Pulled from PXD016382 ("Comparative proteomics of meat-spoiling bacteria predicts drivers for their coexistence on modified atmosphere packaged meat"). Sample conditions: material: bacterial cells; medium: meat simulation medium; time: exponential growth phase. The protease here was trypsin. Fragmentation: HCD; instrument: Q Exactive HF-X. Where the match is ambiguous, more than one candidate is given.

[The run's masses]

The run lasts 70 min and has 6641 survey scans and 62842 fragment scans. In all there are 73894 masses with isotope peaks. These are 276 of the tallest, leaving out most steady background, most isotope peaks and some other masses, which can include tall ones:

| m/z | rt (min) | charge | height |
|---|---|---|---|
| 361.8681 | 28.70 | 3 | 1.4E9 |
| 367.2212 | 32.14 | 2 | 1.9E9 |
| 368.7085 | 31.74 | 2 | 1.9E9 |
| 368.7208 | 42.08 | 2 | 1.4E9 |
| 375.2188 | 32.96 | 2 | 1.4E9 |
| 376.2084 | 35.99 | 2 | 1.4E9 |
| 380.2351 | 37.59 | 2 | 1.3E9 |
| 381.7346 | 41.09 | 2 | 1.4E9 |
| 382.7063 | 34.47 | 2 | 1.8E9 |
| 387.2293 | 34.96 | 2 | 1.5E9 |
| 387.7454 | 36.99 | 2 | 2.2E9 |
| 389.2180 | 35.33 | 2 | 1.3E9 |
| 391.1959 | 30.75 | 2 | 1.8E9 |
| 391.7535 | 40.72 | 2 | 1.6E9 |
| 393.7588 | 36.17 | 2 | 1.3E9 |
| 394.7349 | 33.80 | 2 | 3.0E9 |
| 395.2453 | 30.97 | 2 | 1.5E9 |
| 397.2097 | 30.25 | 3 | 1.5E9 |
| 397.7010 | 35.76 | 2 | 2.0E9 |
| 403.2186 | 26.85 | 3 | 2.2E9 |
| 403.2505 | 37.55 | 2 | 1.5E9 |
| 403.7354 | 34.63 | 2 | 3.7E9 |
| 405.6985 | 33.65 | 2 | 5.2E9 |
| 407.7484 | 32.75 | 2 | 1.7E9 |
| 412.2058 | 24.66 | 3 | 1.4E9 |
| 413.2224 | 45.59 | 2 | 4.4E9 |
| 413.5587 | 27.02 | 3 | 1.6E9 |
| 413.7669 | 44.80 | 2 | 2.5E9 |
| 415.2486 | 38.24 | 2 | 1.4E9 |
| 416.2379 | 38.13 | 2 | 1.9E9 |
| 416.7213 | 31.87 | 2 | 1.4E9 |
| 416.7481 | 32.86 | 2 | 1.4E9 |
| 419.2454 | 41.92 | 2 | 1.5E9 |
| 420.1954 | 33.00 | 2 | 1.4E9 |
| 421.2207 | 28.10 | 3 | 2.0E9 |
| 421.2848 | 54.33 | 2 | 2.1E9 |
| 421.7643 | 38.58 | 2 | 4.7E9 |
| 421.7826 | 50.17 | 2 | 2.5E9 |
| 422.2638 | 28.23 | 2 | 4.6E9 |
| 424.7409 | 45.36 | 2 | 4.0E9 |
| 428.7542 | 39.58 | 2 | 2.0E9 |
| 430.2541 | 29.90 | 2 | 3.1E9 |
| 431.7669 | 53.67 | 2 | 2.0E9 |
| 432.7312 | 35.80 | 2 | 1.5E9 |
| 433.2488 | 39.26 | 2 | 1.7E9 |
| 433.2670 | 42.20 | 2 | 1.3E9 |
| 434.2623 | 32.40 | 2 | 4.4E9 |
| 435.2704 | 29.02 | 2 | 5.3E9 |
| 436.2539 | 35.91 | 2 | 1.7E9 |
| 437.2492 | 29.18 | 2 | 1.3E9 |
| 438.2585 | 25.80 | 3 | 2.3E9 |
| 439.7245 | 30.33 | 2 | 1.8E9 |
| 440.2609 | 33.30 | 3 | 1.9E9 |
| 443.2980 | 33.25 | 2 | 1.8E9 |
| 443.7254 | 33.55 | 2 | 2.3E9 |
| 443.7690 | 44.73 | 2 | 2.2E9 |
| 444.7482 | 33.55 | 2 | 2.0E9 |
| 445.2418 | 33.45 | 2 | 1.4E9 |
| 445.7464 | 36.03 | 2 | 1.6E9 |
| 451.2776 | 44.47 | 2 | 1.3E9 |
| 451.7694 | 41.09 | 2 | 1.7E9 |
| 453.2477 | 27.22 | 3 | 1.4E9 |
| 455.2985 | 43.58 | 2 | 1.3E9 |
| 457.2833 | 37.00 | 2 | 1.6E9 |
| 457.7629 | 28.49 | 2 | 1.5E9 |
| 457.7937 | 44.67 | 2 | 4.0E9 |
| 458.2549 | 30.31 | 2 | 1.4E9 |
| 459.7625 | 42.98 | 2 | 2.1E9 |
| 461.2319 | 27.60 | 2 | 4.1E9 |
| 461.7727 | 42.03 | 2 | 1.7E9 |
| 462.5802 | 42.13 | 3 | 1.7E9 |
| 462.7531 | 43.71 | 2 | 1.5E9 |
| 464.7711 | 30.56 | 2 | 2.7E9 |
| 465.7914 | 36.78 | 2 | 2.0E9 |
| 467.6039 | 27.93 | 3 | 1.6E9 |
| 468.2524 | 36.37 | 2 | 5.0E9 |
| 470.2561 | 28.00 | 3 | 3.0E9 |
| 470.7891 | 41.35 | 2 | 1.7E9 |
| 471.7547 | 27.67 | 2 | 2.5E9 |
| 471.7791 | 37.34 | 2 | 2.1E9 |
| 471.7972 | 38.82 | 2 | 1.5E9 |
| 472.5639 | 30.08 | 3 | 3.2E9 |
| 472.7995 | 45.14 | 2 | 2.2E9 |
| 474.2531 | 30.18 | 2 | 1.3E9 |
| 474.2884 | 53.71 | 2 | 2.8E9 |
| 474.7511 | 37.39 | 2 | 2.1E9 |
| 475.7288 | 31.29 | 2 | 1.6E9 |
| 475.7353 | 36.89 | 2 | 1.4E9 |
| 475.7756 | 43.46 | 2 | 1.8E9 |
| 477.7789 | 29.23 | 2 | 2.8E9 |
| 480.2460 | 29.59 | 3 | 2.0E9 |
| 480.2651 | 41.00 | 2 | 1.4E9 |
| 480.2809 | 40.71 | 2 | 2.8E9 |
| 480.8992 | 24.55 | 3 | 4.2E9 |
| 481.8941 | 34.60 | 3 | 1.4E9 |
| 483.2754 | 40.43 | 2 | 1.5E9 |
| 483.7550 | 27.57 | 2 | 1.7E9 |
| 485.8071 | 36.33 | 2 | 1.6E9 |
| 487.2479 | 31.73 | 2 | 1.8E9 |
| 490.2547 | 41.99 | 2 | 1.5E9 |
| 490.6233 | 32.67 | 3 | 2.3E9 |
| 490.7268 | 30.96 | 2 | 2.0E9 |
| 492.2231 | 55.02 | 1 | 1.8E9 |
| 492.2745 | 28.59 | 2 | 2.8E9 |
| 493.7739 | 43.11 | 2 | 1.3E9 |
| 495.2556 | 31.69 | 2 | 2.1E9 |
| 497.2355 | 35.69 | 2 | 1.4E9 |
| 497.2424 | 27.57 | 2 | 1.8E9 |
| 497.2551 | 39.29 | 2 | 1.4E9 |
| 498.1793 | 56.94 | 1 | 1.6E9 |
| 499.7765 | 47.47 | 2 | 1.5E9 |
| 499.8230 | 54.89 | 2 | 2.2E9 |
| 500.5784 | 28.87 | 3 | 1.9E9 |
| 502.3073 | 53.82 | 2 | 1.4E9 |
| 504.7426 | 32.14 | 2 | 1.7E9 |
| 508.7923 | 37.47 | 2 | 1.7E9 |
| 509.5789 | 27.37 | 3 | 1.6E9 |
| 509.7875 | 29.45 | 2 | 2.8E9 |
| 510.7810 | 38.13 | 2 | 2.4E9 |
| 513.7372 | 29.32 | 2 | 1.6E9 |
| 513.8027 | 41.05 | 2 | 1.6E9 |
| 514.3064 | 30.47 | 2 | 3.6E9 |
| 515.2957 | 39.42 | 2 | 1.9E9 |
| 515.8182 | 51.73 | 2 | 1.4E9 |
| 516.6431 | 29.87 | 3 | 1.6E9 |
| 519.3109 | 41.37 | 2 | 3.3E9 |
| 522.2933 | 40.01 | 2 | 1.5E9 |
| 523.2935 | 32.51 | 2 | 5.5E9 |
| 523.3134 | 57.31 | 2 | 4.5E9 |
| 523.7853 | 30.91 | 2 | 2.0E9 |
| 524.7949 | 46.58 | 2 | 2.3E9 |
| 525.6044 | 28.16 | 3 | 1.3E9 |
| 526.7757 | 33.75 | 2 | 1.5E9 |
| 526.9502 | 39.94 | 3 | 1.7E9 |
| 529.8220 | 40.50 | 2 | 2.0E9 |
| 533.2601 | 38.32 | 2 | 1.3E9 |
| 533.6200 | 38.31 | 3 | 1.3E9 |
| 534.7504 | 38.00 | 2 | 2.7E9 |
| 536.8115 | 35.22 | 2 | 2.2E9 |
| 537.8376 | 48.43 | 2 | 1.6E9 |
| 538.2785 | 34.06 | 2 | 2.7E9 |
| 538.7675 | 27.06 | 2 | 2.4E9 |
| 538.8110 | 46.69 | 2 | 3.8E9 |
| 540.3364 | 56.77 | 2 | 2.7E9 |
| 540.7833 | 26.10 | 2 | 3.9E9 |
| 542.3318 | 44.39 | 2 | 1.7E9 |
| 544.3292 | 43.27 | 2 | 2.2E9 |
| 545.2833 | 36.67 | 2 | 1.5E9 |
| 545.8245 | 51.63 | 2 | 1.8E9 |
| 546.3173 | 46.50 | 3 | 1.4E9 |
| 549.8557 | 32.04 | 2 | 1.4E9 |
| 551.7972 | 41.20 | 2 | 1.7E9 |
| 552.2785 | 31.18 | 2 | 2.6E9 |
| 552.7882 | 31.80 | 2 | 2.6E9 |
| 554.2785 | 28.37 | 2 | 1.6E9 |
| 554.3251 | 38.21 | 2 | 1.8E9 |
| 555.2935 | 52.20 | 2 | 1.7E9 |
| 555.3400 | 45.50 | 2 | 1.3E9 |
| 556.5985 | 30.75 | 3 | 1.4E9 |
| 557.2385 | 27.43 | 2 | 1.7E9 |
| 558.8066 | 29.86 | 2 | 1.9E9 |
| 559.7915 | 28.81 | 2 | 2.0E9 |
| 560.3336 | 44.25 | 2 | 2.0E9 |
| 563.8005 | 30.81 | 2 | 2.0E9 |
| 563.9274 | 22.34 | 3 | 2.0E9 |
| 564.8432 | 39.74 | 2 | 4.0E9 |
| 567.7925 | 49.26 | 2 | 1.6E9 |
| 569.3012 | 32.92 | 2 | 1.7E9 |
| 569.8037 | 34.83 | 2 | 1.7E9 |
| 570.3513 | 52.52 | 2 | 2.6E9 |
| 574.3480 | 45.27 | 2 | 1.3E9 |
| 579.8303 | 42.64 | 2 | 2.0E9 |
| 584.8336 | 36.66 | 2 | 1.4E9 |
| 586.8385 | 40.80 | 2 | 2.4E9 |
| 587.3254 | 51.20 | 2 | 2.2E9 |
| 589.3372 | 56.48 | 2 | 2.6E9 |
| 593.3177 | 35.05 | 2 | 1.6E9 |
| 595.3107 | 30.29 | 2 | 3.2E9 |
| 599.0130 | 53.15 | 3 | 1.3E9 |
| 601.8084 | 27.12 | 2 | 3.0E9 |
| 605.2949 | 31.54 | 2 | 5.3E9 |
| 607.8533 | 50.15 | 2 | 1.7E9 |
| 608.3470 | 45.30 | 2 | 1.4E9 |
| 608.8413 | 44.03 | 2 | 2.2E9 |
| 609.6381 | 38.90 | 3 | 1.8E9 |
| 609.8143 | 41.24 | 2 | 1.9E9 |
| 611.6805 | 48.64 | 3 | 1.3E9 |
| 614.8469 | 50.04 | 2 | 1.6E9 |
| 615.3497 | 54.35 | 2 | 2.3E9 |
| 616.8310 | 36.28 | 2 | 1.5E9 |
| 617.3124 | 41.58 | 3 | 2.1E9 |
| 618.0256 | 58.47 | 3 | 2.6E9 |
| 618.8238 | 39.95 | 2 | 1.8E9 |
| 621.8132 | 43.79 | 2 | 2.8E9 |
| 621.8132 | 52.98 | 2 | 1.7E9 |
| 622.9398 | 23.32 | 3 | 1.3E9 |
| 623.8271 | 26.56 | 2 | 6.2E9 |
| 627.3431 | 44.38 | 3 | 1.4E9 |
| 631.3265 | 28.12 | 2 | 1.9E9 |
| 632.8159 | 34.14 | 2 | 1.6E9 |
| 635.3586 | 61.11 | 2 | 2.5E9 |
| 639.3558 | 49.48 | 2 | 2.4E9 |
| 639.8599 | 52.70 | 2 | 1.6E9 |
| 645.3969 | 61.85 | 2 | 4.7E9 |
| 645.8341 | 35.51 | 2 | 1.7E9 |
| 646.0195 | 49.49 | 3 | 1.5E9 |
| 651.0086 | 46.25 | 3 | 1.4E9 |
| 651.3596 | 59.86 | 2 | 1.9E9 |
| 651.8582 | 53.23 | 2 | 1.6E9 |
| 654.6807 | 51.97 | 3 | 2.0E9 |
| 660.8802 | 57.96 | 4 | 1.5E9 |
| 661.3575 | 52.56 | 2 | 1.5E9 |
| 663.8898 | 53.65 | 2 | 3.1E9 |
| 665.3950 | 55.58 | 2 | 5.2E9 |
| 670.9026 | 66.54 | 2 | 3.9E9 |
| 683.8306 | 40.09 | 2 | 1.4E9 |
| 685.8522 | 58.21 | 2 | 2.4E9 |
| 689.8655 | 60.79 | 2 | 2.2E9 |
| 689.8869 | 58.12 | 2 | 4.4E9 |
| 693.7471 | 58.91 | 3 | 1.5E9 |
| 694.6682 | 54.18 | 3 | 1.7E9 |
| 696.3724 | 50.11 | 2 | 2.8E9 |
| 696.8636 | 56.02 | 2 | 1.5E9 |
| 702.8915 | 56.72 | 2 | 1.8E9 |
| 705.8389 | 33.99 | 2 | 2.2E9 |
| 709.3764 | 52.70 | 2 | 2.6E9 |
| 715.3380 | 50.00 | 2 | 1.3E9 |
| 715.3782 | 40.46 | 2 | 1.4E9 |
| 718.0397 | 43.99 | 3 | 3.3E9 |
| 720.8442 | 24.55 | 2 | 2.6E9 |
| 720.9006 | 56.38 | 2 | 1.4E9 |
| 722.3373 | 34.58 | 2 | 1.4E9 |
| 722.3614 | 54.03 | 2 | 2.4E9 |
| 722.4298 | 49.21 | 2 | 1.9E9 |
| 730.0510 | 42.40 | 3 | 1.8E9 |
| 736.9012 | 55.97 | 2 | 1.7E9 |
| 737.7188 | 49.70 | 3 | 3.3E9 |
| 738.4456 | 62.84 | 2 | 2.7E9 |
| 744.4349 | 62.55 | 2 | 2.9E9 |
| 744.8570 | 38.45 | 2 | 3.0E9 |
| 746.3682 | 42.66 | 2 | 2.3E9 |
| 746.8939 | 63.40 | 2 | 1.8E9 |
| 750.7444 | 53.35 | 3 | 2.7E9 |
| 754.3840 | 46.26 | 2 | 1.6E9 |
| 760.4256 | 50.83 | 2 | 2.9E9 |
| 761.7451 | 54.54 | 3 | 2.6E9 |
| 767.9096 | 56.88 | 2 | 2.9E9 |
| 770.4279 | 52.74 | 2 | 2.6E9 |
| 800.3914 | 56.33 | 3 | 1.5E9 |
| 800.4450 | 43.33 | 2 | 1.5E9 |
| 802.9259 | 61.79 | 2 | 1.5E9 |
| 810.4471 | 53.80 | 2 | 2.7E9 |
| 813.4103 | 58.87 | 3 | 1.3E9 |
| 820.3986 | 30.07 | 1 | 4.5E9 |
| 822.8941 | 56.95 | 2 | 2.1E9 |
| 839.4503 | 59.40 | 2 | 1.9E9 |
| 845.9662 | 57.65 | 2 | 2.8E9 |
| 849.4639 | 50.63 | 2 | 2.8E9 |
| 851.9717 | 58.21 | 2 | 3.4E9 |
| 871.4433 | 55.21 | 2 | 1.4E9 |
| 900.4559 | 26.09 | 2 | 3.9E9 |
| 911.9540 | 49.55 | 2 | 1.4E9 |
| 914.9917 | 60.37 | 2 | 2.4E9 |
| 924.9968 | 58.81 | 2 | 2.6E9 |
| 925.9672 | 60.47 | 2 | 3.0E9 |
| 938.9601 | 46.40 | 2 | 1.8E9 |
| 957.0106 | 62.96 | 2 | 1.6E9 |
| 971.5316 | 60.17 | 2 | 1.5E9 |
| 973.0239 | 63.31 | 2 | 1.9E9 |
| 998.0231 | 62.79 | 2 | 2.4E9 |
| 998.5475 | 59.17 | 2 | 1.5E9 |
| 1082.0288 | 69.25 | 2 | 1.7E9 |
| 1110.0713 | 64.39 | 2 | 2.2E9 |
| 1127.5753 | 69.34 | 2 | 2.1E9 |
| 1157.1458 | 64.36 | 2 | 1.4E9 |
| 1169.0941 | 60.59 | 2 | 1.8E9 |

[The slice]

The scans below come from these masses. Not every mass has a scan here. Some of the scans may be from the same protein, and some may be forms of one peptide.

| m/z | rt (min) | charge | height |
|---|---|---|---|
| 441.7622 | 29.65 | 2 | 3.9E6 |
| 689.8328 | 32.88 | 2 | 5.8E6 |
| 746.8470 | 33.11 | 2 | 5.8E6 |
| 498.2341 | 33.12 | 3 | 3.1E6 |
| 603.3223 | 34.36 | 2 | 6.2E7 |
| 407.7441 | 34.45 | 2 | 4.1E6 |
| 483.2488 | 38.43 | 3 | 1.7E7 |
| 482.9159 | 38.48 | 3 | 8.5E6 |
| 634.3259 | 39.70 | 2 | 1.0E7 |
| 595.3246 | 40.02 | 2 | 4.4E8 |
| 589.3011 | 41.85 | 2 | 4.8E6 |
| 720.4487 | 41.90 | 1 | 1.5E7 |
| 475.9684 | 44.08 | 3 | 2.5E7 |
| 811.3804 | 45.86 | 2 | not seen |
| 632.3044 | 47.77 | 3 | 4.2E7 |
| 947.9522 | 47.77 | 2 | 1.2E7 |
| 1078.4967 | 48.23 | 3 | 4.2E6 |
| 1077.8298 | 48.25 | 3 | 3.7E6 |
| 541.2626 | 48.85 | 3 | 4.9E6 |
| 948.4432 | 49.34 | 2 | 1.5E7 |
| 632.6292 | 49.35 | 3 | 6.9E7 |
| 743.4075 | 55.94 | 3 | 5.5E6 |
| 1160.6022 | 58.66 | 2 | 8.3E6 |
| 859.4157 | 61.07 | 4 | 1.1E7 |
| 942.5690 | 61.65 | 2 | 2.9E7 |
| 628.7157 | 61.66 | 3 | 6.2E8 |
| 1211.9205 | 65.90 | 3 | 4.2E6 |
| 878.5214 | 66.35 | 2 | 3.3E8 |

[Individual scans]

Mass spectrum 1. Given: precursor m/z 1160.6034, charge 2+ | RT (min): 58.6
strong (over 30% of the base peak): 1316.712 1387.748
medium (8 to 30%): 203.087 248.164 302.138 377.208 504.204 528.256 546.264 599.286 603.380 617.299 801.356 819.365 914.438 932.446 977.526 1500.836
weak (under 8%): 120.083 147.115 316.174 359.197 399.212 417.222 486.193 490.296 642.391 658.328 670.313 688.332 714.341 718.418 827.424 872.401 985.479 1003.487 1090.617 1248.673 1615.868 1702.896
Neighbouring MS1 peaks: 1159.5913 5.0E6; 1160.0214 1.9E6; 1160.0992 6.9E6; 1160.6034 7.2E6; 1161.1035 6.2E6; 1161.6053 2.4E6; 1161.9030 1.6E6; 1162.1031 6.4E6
Peak labels: 147.115: y1, 203.087: b2, 248.164: y2, 302.138: internal TEA, 316.174: b3, 359.197: y3-H2O, 377.208: y3, 399.212: b4-H2O, 417.222: b4, 490.296: y4, 528.256: b5-H2O, 546.264: b5, 603.380: y5, 617.299: b6, 801.356: b8-H2O, 819.365: b8, 914.438: b9-H2O, 932.446: b9, 977.526: y9, 985.479: b10-H2O, 1003.487: b10, 1090.617: y10, 1316.712: y12, 1387.748: y13, 1500.836: y14, 1615.868: y15, 1702.896: y16
Likeliest peptide: AMITEASDLAPELSTADLIETK at M+1 (firm)
Protein: FAD-dependent oxidoreductase (RAK27_10375, A0AAW9JU63)

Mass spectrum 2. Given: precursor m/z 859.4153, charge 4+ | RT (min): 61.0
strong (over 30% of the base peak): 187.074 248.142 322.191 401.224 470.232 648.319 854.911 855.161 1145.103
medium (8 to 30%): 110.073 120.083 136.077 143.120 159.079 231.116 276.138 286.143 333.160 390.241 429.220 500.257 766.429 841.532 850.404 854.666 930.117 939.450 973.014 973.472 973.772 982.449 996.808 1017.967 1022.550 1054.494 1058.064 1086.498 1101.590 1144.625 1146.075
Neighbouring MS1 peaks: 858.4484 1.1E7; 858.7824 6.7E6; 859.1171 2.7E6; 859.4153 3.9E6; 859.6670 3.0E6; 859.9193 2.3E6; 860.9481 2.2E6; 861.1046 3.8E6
Peak labels: 110.073: imm(H), 120.083: imm(F), 136.077: imm(Y), 159.079: internal TG, 187.074: internal EG, 276.138: y5^2, 286.143: internal LDG, 322.191: y2, 429.220: b4-H2O, 470.232: y9^2, 500.257: b5-H2O, 648.319: y6, 854.911: precursor-H2O^4, 855.161: precursor-NH3^4, 930.117: y26^3, 939.450: y9, 982.449: y18^2, 996.808: y28^3, 1017.967: y19^2, 1054.494: y10, 1086.498: y20^2
Likeliest peptide: EFGIAEGLMTTIHAYTGDQMTLDGPHPGGDFR (good)
Protein: Glyceraldehyde-3-phosphate dehydrogenase (gap, A0AAW9JVP1)

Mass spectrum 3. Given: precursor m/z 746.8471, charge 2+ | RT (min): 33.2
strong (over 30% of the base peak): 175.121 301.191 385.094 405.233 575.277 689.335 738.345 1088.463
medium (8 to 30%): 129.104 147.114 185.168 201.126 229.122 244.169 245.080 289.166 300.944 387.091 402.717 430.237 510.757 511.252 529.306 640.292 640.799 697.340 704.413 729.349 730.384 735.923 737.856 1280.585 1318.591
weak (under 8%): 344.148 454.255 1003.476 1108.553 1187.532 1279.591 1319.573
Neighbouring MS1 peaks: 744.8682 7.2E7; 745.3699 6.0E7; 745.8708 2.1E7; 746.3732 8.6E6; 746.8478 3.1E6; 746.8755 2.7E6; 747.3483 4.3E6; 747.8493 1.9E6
Peak labels: 175.121: y1, 201.126: a2, 229.122: b2, 344.148: b3, 402.717: y6^2, 405.233: y3, 510.757: y8^2, 575.277: y9^2, 689.335: y11^2, 1003.476: y8-NH3, 1088.463: b9, 1187.532: b10
Likeliest peptide: DLDESERQDVMR (firm)
Protein: DUF1700 domain-containing protein (RAK27_15335, A0AAW9JWM1)

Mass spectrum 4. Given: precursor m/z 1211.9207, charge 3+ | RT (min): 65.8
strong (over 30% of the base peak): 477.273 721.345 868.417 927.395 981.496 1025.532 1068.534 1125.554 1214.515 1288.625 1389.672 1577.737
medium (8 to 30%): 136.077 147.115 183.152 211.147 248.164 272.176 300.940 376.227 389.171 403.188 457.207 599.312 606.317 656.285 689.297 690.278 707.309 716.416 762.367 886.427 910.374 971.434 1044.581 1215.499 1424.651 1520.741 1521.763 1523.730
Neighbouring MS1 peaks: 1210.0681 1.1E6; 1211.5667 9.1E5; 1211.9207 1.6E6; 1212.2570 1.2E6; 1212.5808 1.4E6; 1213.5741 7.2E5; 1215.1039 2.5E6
Peak labels: 136.077: imm(Y), 147.115: y1, 183.152: internal PI-CO, 211.147: internal PI, 248.164: y2, 376.227: y3, 389.171: internal VSSD, 403.188: internal SSDI, 457.207: b5, 477.273: y4, 599.312: internal PIVSSD, 606.317: y5, 689.297: b7-H2O, 690.278: b7-NH3, 707.309: b7, 721.345: y6, 868.417: y7, 910.374: b9-NH3, 927.395: b9, 981.496: y8, 1068.534: y9, 1125.554: y10, 1214.515: b12, 1288.625: y11, 1389.672: y12, 1424.651: b14, 1523.730: b15
Likeliest peptide: AAANESYGYTADPIVSSDIIGM[Oxidation]TYGSLFDETQTK at M+2 (good)
Protein: Glyceraldehyde-3-phosphate dehydrogenase (gap, A0AAW9JVP1)

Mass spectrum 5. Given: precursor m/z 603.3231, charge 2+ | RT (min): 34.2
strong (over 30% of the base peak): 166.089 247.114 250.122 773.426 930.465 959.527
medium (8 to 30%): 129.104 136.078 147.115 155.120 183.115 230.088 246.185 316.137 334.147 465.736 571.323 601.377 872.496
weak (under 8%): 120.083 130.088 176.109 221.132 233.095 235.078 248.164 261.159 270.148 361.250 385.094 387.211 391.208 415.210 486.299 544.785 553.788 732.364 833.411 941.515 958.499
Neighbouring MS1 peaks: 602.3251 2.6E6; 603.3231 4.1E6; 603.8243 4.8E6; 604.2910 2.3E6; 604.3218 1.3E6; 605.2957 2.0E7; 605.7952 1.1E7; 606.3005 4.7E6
Peak labels: 129.104: y1-H2O, 130.088: y1-NH3, 147.115: y1, 183.115: b2-CH4SO, 235.078: internal M[Oxidation]S, 246.185: y2, 247.114: b2, 270.148: b3-CH4SO, 316.137: b3-H2O, 334.147: b3, 415.210: b4-H2O, 544.785: y10-H2O^2, 553.788: y10^2, 571.323: precursor-CH4SO^2, 601.377: y5, 773.426: y7, 872.496: y8, 941.515: y9-H2O, 959.527: y9
Likeliest peptide: VM[Oxidation]SVGDNQLVK (firm)
Protein: Glyceraldehyde-3-phosphate dehydrogenase (gap, A0AAW9JVP1)

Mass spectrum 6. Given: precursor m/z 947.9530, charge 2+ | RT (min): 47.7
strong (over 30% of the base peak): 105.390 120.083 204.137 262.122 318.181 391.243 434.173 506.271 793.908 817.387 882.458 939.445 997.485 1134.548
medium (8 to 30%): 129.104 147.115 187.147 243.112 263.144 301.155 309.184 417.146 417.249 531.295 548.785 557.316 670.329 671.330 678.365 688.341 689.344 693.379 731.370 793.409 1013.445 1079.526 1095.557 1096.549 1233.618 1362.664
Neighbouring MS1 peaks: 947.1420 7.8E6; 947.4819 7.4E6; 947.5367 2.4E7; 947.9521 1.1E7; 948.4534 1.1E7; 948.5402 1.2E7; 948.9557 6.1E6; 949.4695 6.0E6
Peak labels: 120.083: imm(F), 129.104: y1-H2O, 147.115: y1, 204.137: y2, 262.122: b2, 301.155: y3-NH3, 318.181: y3, 417.146: b4-NH3, 417.249: y4, 434.173: b4, 531.295: y5, 678.365: y6, 731.370: y13^2, 817.387: y15^2, 882.458: y8, 939.445: precursor-NH3^2, 997.485: y9, 1013.445: b9, 1134.548: y10, 1233.618: y11, 1362.664: y12
Likeliest peptide: FNGDVEVHDGFFNVNGK (firm)
Protein: Glyceraldehyde-3-phosphate dehydrogenase (gap, A0AAW9JVP1)

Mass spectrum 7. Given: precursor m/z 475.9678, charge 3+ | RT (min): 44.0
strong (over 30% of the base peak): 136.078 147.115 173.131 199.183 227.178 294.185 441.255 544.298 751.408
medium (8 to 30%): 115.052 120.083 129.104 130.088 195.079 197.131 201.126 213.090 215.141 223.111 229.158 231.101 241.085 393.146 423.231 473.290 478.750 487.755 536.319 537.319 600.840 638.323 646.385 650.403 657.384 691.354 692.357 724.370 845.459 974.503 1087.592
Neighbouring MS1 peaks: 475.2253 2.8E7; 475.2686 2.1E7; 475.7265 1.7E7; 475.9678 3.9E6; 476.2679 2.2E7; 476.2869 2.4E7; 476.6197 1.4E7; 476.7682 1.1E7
Peak labels: 130.088: y1-NH3, 147.115: y1, 215.141: a2, 229.158: y2-NH3
Likeliest peptide: EILTTLGVKPQVK (tentative); else LIPKNLTIADSLK (speculative)
Protein: DUF1700 domain-containing protein (RAK27_15335, A0AAW9JWM1), if the peptide is right

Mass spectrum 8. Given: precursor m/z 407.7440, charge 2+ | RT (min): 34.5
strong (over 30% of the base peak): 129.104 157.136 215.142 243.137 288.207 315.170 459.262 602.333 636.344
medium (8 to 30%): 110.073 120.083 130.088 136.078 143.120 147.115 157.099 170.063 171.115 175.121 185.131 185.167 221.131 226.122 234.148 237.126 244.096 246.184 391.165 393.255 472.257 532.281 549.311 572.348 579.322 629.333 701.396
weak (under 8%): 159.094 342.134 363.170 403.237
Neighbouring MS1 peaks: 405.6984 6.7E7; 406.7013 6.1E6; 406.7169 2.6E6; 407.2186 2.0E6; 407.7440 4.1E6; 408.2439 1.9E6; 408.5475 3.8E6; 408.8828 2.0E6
Peak labels: no assignments
Likeliest peptide: none found

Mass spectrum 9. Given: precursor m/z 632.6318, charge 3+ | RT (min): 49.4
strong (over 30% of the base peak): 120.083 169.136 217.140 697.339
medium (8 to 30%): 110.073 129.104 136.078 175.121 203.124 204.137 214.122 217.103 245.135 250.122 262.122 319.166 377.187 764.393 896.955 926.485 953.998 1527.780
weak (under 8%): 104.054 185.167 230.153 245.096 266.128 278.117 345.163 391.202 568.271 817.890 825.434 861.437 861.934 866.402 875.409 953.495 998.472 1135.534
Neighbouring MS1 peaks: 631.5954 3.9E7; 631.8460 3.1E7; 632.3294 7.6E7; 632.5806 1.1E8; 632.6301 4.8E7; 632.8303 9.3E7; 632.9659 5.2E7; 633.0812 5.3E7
Compared with scan 6, the neutral mass is about 0.98 Da heavier. Recurring here: that scan's b2 and y2. Moved by the same mass, divided by the ion's charge: that scan's y3 to 319.166, y9 to 998.472, y10 to 1135.534, y15^2 to 817.890.
Peak labels: 110.073: imm(H), 120.083: imm(F), 129.104: y1-H2O, 204.137: y2, 245.096: b2-NH3, 262.122: b2, 319.166: y3, 568.271: y10^2, 817.890: y15^2, 998.472: y9, 1135.534: y10
Likeliest peptide: FNGDVEVHDGFFNVN[Deamidated]GK (good)
Protein: Glyceraldehyde-3-phosphate dehydrogenase (gap, A0AAW9JVP1)

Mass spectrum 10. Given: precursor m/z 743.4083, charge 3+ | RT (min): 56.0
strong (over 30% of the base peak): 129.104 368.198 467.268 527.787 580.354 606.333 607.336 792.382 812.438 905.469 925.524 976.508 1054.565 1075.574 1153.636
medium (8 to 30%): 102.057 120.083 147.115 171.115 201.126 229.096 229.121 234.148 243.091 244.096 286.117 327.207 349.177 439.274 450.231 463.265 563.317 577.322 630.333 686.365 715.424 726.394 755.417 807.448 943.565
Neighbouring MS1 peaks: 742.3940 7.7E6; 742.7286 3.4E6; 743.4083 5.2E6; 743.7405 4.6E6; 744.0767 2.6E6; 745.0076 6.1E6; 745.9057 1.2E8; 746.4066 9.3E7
Peak labels: 102.057: imm(E), 129.104: y1-H2O, 147.115: y1, 171.115: internal GI, 201.126: internal EV-CO, 229.121: internal EV, 234.148: y2, 349.177: y3, 463.265: b8^2, 527.787: b9^2, 577.322: b10^2, 755.417: b6, 792.382: y7, 812.438: b7, 905.469: y8, 925.524: b8, 976.508: y9, 1054.565: b9, 1075.574: y10, 1153.636: b10
Likeliest peptide: RIQEVEGIEVVAINDLTDSK (firm)
Protein: Glyceraldehyde-3-phosphate dehydrogenase (gap, A0AAW9JVP1)

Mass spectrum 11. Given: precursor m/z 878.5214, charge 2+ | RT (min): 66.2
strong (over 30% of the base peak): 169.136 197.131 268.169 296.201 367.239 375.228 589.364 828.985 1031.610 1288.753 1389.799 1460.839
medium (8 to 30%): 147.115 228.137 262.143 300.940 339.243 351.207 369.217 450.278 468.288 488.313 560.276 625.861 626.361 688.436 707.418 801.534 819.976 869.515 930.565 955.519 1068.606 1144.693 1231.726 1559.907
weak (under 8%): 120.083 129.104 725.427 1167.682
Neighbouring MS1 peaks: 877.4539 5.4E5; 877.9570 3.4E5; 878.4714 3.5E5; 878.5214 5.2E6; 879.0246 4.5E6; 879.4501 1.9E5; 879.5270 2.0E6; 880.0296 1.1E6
Peak labels: 129.104: y1-H2O, 147.115: y1, 169.136: a2, 197.131: b2, 262.143: y2, 268.169: internal PVA, 296.201: b3, 339.243: a4, 367.239: b4, 369.217: internal PVAT, 375.228: y3, 450.278: b5-H2O, 468.288: b5, 488.313: y4, 589.364: y5, 688.436: y6, 707.418: b8-H2O, 725.427: b8, 819.976: y16-H2O^2, 828.985: y16^2, 869.515: precursor-H2O^2, 930.565: y8, 955.519: b10, 1031.610: y9, 1068.606: b11, 1144.693: y10, 1167.682: b12, 1231.726: y11, 1288.753: y12, 1389.799: y13, 1460.839: y14, 1559.907: y15
Likeliest peptide: VPVATGSLTELVTILDK (firm)
Protein: Glyceraldehyde-3-phosphate dehydrogenase (gap, A0AAW9JVP1)

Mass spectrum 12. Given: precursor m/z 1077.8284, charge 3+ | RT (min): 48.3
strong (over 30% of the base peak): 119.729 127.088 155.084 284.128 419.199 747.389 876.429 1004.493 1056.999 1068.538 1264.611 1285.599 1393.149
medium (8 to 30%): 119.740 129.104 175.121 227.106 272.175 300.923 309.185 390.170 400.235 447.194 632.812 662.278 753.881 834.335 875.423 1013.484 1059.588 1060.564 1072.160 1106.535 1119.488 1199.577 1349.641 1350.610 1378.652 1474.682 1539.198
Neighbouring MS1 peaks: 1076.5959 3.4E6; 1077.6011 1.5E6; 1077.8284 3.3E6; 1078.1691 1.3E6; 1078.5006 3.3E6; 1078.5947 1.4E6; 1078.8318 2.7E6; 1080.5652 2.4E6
Peak labels: 127.088: a2, 155.084: b2, 175.121: y1, 227.106: internal PE, 272.175: y2, 284.128: b3, 390.170: internal PEY, 400.235: y3, 419.199: a4, 447.194: b4, 632.812: y10^2, 747.389: y6, 753.881: y12^2, 834.335: b8, 875.423: y14^2, 876.429: y7, 1004.493: y8, 1013.484: y16^2, 1056.999: y17^2, 1072.160: precursor-NH3^3, 1106.535: y18^2, 1119.488: b10, 1199.577: y19^2, 1264.611: y10, 1285.599: y21^2, 1349.641: y22^2, 1378.652: y11, 1393.149: y23^2, 1474.682: y24^2, 1539.198: y25^2
Likeliest peptide: GPEYSQGDWVSFENEKNPYQEPSYQPR (firm)
Protein: DUF1700 domain-containing protein (RAK27_15335, A0AAW9JWM1)

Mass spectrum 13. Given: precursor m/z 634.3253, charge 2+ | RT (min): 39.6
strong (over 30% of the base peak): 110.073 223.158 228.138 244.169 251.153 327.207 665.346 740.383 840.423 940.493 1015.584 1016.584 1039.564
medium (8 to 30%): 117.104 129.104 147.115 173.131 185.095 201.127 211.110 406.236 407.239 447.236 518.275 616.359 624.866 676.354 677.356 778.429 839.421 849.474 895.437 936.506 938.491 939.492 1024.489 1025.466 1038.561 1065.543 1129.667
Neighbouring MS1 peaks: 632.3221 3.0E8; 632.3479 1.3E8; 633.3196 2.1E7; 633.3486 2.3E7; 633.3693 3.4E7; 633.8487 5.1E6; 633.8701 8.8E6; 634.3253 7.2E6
Peak labels: 185.095: b2-H2O, 447.236: y5, 518.275: y6, 665.346: y7, 778.429: y8, 849.474: y9, 936.506: y10, 1065.543: y11
Likeliest peptide: TTESALFASGGAR (good)
Protein: FAD-dependent oxidoreductase (RAK27_10375, A0AAW9JU63)

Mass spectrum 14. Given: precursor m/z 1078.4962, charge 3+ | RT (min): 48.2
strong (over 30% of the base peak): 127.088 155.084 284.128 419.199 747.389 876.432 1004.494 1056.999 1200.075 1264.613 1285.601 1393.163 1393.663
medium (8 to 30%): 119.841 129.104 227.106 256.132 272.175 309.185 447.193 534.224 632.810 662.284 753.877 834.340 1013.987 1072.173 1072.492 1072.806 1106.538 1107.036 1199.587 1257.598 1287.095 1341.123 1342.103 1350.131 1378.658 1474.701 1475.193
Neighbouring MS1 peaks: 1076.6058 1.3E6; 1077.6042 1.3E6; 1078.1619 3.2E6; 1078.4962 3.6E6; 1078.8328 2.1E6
Peak labels: 127.088: a2, 155.084: b2, 227.106: internal PE, 256.132: a3, 272.175: y2, 284.128: b3, 419.199: a4, 447.193: b4, 534.224: b5, 632.810: y10^2, 662.284: b6, 747.389: y6, 753.877: y12^2, 834.340: b8, 876.432: y7, 1004.494: y8, 1056.999: y17^2, 1106.538: y18^2, 1107.036: y18^2 isotope, 1264.613: y10, 1285.601: y21^2, 1341.123: y22-NH3^2, 1378.658: y11
Likeliest peptide: GPEYSQGDWVSFENEKNPYQEPSYQPR at M+2 (firm)
Protein: DUF1700 domain-containing protein (RAK27_15335, A0AAW9JWM1)

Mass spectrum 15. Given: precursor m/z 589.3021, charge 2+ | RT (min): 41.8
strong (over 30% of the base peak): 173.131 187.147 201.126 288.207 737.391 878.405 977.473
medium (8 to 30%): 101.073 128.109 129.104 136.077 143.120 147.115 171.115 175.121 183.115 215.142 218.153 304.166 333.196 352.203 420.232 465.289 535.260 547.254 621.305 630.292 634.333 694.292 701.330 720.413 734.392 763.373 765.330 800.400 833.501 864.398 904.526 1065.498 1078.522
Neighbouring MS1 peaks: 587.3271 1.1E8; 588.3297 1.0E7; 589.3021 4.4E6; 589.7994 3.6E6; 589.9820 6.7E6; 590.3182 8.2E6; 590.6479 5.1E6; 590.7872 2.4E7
Peak labels: 129.104: y1-H2O, 147.115: y1, 173.131: a2, 183.115: b2-H2O, 201.126: b2, 420.232: y4, 535.260: y5, 634.333: y6, 763.373: y7, 878.405: y8, 977.473: y9, 1078.522: y10
Likeliest peptide: VTVDEVN[Deamidated]AAMK (firm)
Protein: Glyceraldehyde-3-phosphate dehydrogenase (gap, A0AAW9JVP1)

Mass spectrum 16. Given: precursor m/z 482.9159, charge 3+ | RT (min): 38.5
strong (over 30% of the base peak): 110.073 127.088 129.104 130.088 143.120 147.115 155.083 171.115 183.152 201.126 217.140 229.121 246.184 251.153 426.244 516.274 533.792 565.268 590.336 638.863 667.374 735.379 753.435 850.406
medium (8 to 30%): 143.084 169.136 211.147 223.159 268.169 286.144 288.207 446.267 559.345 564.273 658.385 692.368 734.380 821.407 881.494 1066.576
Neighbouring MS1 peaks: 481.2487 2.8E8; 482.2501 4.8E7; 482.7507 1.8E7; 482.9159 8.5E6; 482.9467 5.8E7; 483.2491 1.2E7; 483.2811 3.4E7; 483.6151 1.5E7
Peak labels: 110.073: imm(H), 130.088: y1-NH3, 147.115: y1, 217.140: a2
Likeliest peptide: IMLQQAEDHSFK (tentative)
Protein: FAD-dependent oxidoreductase (RAK27_10375, A0AAW9JU63), if the peptide is right

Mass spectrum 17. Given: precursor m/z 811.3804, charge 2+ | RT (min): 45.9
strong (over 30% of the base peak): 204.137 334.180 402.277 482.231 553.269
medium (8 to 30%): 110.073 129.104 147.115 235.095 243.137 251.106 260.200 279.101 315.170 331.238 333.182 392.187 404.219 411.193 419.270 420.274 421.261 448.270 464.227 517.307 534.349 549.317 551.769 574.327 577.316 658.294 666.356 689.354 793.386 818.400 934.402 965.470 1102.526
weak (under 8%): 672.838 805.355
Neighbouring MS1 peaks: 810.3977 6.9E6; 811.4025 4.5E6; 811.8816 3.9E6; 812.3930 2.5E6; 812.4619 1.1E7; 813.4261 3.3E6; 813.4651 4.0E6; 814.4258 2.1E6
Peak labels: 110.073: imm(H), 129.104: y1-H2O, 147.115: y1, 204.137: y2, 251.106: a2, 279.101: b2, 315.170: y3-H2O, 333.182: y3, 392.187: b3, 404.219: y4, 517.307: y5, 574.327: y6, 658.294: b5, 805.355: b6, 934.402: b7
Likeliest peptide: DYLEHFENGLAEGK (good)
Protein: DUF1700 domain-containing protein (RAK27_15335, A0AAW9JWM1)

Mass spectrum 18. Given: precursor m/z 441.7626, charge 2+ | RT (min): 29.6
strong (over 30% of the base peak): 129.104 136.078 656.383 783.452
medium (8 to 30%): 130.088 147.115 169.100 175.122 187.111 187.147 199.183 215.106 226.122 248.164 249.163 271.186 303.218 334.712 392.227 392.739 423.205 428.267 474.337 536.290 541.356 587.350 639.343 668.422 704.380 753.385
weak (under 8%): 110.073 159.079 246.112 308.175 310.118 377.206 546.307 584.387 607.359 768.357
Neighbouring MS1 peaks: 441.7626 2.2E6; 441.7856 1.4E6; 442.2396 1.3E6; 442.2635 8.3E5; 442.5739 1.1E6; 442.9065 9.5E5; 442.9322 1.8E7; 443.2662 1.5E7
Peak labels: 110.073: imm(H), 129.104: y1-H2O, 130.088: y1-NH3, 147.115: y1, 187.111: a2, 215.106: b2, 248.164: y2, 308.175: internal GHL, 310.118: internal DGH, 334.712: y6^2, 392.227: y7^2, 423.205: internal DGHL, 474.337: y4, 668.422: y6, 783.452: y7
Likeliest peptide: VDGHLLTK (firm)
Protein: FAD-dependent oxidoreductase (RAK27_10375, A0AAW9JU63)

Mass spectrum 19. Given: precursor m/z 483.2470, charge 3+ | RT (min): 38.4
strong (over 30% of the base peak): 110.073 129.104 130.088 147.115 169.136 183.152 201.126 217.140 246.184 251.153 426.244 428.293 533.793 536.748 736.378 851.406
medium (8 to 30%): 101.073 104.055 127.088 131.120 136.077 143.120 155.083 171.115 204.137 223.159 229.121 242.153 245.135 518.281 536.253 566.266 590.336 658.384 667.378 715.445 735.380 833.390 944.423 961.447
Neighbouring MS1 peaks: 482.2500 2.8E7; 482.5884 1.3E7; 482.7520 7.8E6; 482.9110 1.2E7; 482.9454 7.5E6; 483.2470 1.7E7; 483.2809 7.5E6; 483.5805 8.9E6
Peak labels: 101.073: imm(Q), 104.055: imm(M), 110.073: imm(H), 129.104: y1-H2O, 130.088: y1-NH3, 147.115: y1, 217.140: a2, 245.135: b2, 518.281: y4, 536.253: y9-H2O^2, 536.748: y9-NH3^2, 833.390: y7, 944.423: y8-NH3, 961.447: y8
Likeliest peptide: IMLQQAEDHSFK at M+1 (good)
Protein: FAD-dependent oxidoreductase (RAK27_10375, A0AAW9JU63)

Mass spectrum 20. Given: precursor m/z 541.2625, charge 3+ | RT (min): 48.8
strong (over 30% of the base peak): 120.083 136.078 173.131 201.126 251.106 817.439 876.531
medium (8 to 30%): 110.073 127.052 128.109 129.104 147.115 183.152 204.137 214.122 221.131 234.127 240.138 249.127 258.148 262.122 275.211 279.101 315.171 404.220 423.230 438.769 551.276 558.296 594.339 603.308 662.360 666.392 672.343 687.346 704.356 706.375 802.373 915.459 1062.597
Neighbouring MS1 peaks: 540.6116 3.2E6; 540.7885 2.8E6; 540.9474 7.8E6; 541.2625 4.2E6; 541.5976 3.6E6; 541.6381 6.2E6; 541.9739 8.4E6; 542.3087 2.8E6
Same neutral mass as scan 17, in a different charge state, but 3 min later. The peaks in common include scan 17's b2, y1, y2 and y4.
Peak labels: 110.073: imm(H), 120.083: imm(F), 129.104: y1-H2O, 136.078: imm(Y), 147.115: y1, 204.137: y2, 251.106: a2, 279.101: b2, 315.171: y3-H2O, 404.220: y4, 551.276: y10^2, 672.343: y12^2
Likeliest peptide: DYLEHFENGLAEGK (good)
Protein: DUF1700 domain-containing protein (RAK27_15335, A0AAW9JWM1)
Likely also present: KEAQTFIDTYFEK, 3+, precursor 540.61. Ions: 258.148: b2, 423.230: y3, 558.296: b5, 687.346: y5, 802.373: y6, 915.459: y7

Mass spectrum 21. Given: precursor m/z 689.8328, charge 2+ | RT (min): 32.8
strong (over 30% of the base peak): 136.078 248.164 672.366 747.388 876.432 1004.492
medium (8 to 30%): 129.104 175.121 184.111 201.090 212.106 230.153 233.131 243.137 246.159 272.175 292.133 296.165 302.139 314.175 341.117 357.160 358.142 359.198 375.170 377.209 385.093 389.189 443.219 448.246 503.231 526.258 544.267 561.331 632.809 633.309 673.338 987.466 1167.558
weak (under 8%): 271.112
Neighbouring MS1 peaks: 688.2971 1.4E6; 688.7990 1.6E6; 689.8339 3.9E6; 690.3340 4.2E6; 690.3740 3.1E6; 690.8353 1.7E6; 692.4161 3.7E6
Relative to scan 12, this peptide measures about 1852.81 Da lighter. Recurring here: that scan's y1, y2, y6, y7, y8 and y10^2.
Peak labels: 136.078: imm(Y), 175.121: y1, 184.111: a2, 212.106: b2, 272.175: y2, 292.133: internal YQ, 357.160: b3-H2O, 358.142: b3-NH3, 375.170: b3, 389.189: internal PYQ, 503.231: b4, 632.809: y10^2, 633.309: y5-NH3, 747.388: y6, 876.432: y7, 987.466: y8-NH3, 1004.492: y8, 1167.558: y9
Likeliest peptide: NPYQEPSYQPR (firm)
Protein: DUF1700 domain-containing protein (RAK27_15335, A0AAW9JWM1)

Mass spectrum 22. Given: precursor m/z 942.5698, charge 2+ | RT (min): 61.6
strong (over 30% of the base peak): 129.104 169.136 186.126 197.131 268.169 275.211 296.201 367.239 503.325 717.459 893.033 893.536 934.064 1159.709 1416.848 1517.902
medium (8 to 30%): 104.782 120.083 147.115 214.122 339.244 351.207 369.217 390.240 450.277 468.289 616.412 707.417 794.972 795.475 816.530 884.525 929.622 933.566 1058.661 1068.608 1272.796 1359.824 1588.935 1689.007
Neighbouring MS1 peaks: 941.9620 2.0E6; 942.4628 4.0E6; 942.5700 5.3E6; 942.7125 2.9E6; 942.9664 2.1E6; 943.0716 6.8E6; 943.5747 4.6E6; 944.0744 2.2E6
Against scan 11, this peptide measures about 128.10 Da heavier. Shared peaks include scan 11's b2, b3, b4, b5, b11 and y1. Moved by the same mass: that scan's y2 to 390.240 (y3 here), y3 to 503.325 (y4 here), y4 to 616.412 (y5 here), y5 to 717.459 (y6 here), y6 to 816.530 (y7 here).
Peak labels: 129.104: y1-H2O, 147.115: y1, 169.136: a2, 197.131: b2, 268.169: internal PVA, 275.211: y2, 296.201: b3, 339.244: a4, 367.239: b4, 369.217: internal PVAT, 390.240: y3, 450.277: b5-H2O, 468.289: b5, 503.325: y4, 616.412: y5, 707.417: b8-H2O, 717.459: y6, 794.972: y15^2, 795.475: y15^2 isotope, 816.530: y7, 884.525: y17-NH3^2, 893.033: y17^2, 893.536: y17^2 isotope, 929.622: y8, 933.566: precursor-H2O^2, 934.064: precursor-NH3^2, 1058.661: y9, 1068.608: b11, 1159.709: y10, 1272.796: y11, 1359.824: y12, 1416.848: y13, 1517.902: y14, 1588.935: y15
Likeliest peptide: VPVATGSLTELVTILDKK (firm)
Protein: Glyceraldehyde-3-phosphate dehydrogenase (gap, A0AAW9JVP1)

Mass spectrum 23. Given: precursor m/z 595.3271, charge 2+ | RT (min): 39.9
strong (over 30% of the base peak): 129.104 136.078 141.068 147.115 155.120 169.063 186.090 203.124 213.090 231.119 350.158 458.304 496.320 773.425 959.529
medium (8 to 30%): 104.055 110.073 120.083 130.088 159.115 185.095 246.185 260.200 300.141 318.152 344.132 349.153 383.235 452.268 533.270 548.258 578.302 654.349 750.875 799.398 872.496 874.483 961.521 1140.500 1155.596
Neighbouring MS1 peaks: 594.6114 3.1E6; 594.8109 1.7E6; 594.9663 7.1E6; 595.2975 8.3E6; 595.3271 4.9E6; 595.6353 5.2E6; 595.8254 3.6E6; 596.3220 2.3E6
Compared with scan 5, the neutral mass is about 15.99 Da lighter. The peaks in common include that scan's y1, y2, y7, y8 and y9. Shifted by that mass: scan 5's b2 to 231.119, b3 to 318.152.
Peak labels: 104.055: imm(M), 129.104: y1-H2O, 130.088: y1-NH3, 147.115: y1, 203.124: a2, 231.119: b2, 246.185: y2, 300.141: b3-H2O, 318.152: b3, 773.425: y7, 872.496: y8, 959.529: y9
Likeliest peptide: VMSVGDNQLVK (firm)
Protein: Glyceraldehyde-3-phosphate dehydrogenase (gap, A0AAW9JVP1)

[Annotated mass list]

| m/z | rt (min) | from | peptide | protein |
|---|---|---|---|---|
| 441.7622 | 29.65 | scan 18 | VDGHLLTK | FAD-dependent oxidoreductase (A0AAW9JU63) |
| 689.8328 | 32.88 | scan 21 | NPYQEPSYQPR | DUF1700 domain-containing protein (A0AAW9JWM1) |
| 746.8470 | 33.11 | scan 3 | DLDESERQDVMR | DUF1700 domain-containing protein (A0AAW9JWM1) |
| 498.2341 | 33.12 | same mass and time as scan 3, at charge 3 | DLDESERQDVMR | DUF1700 domain-containing protein (A0AAW9JWM1) |
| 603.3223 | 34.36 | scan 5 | VM[Oxidation]SVGDNQLVK | gap |
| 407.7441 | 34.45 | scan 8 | no label | - |
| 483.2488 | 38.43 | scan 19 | IMLQQAEDHSFK at M+1 | FAD-dependent oxidoreductase (A0AAW9JU63) |
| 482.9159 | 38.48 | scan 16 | IMLQQAEDHSFK (only a guess) | FAD-dependent oxidoreductase (A0AAW9JU63), if the peptide is right |
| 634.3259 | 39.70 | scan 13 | TTESALFASGGAR | FAD-dependent oxidoreductase (A0AAW9JU63) |
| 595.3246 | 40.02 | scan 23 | VMSVGDNQLVK | gap |
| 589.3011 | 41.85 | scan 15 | VTVDEVN[Deamidated]AAMK | gap |
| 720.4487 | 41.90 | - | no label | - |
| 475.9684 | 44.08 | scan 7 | EILTTLGVKPQVK (uncertain) | DUF1700 domain-containing protein (A0AAW9JWM1), if the peptide is right |
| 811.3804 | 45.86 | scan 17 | DYLEHFENGLAEGK | DUF1700 domain-containing protein (A0AAW9JWM1) |
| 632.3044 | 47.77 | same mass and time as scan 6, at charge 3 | FNGDVEVHDGFFNVNGK | gap |
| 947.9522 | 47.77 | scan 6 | FNGDVEVHDGFFNVNGK | gap |
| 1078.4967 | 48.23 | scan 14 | GPEYSQGDWVSFENEKNPYQEPSYQPR at M+2 | DUF1700 domain-containing protein (A0AAW9JWM1) |
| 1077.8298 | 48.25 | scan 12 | GPEYSQGDWVSFENEKNPYQEPSYQPR | DUF1700 domain-containing protein (A0AAW9JWM1) |
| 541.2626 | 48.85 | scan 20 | DYLEHFENGLAEGK | DUF1700 domain-containing protein (A0AAW9JWM1) |
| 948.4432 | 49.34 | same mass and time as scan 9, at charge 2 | FNGDVEVHDGFFNVN[Deamidated]GK | gap |
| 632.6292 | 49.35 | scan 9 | FNGDVEVHDGFFNVN[Deamidated]GK | gap |
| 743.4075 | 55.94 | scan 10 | RIQEVEGIEVVAINDLTDSK | gap |
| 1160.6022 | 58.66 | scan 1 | AMITEASDLAPELSTADLIETK at M+1 | FAD-dependent oxidoreductase (A0AAW9JU63) |
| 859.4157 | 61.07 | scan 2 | EFGIAEGLMTTIHAYTGDQMTLDGPHPGGDFR | gap |
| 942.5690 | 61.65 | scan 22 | VPVATGSLTELVTILDKK | gap |
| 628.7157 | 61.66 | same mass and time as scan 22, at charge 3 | VPVATGSLTELVTILDKK | gap |
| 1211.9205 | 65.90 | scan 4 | AAANESYGYTADPIVSSDIIGM[Oxidation]TYGSLFDETQTK at M+2 | gap |
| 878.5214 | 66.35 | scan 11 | VPVATGSLTELVTILDK | gap |

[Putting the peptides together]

- Scans 1, 13, 18 and 19: 4 peptides of FAD-dependent oxidoreductase (RAK27_10375, A0AAW9JU63). These scans cover residues 139-159, 177-188 and 285-306 of its 374 residues. Scan 16 may belong here too.
- Scans 2, 4, 5, 6, 9, 10, 11, 15, 22 and 23: 8 peptides of Glyceraldehyde-3-phosphate dehydrogenase (gap, A0AAW9JVP1). These scans cover residues 20-39, 54-70, 166-197 and 235-308 of its 335 residues.
- Scans 3, 12, 14, 17, 20 and 21: 4 peptides of DUF1700 domain-containing protein (RAK27_15335, A0AAW9JWM1). These scans cover residues 16-41 and 72-98 of its 214 residues. Scan 7 may belong here too.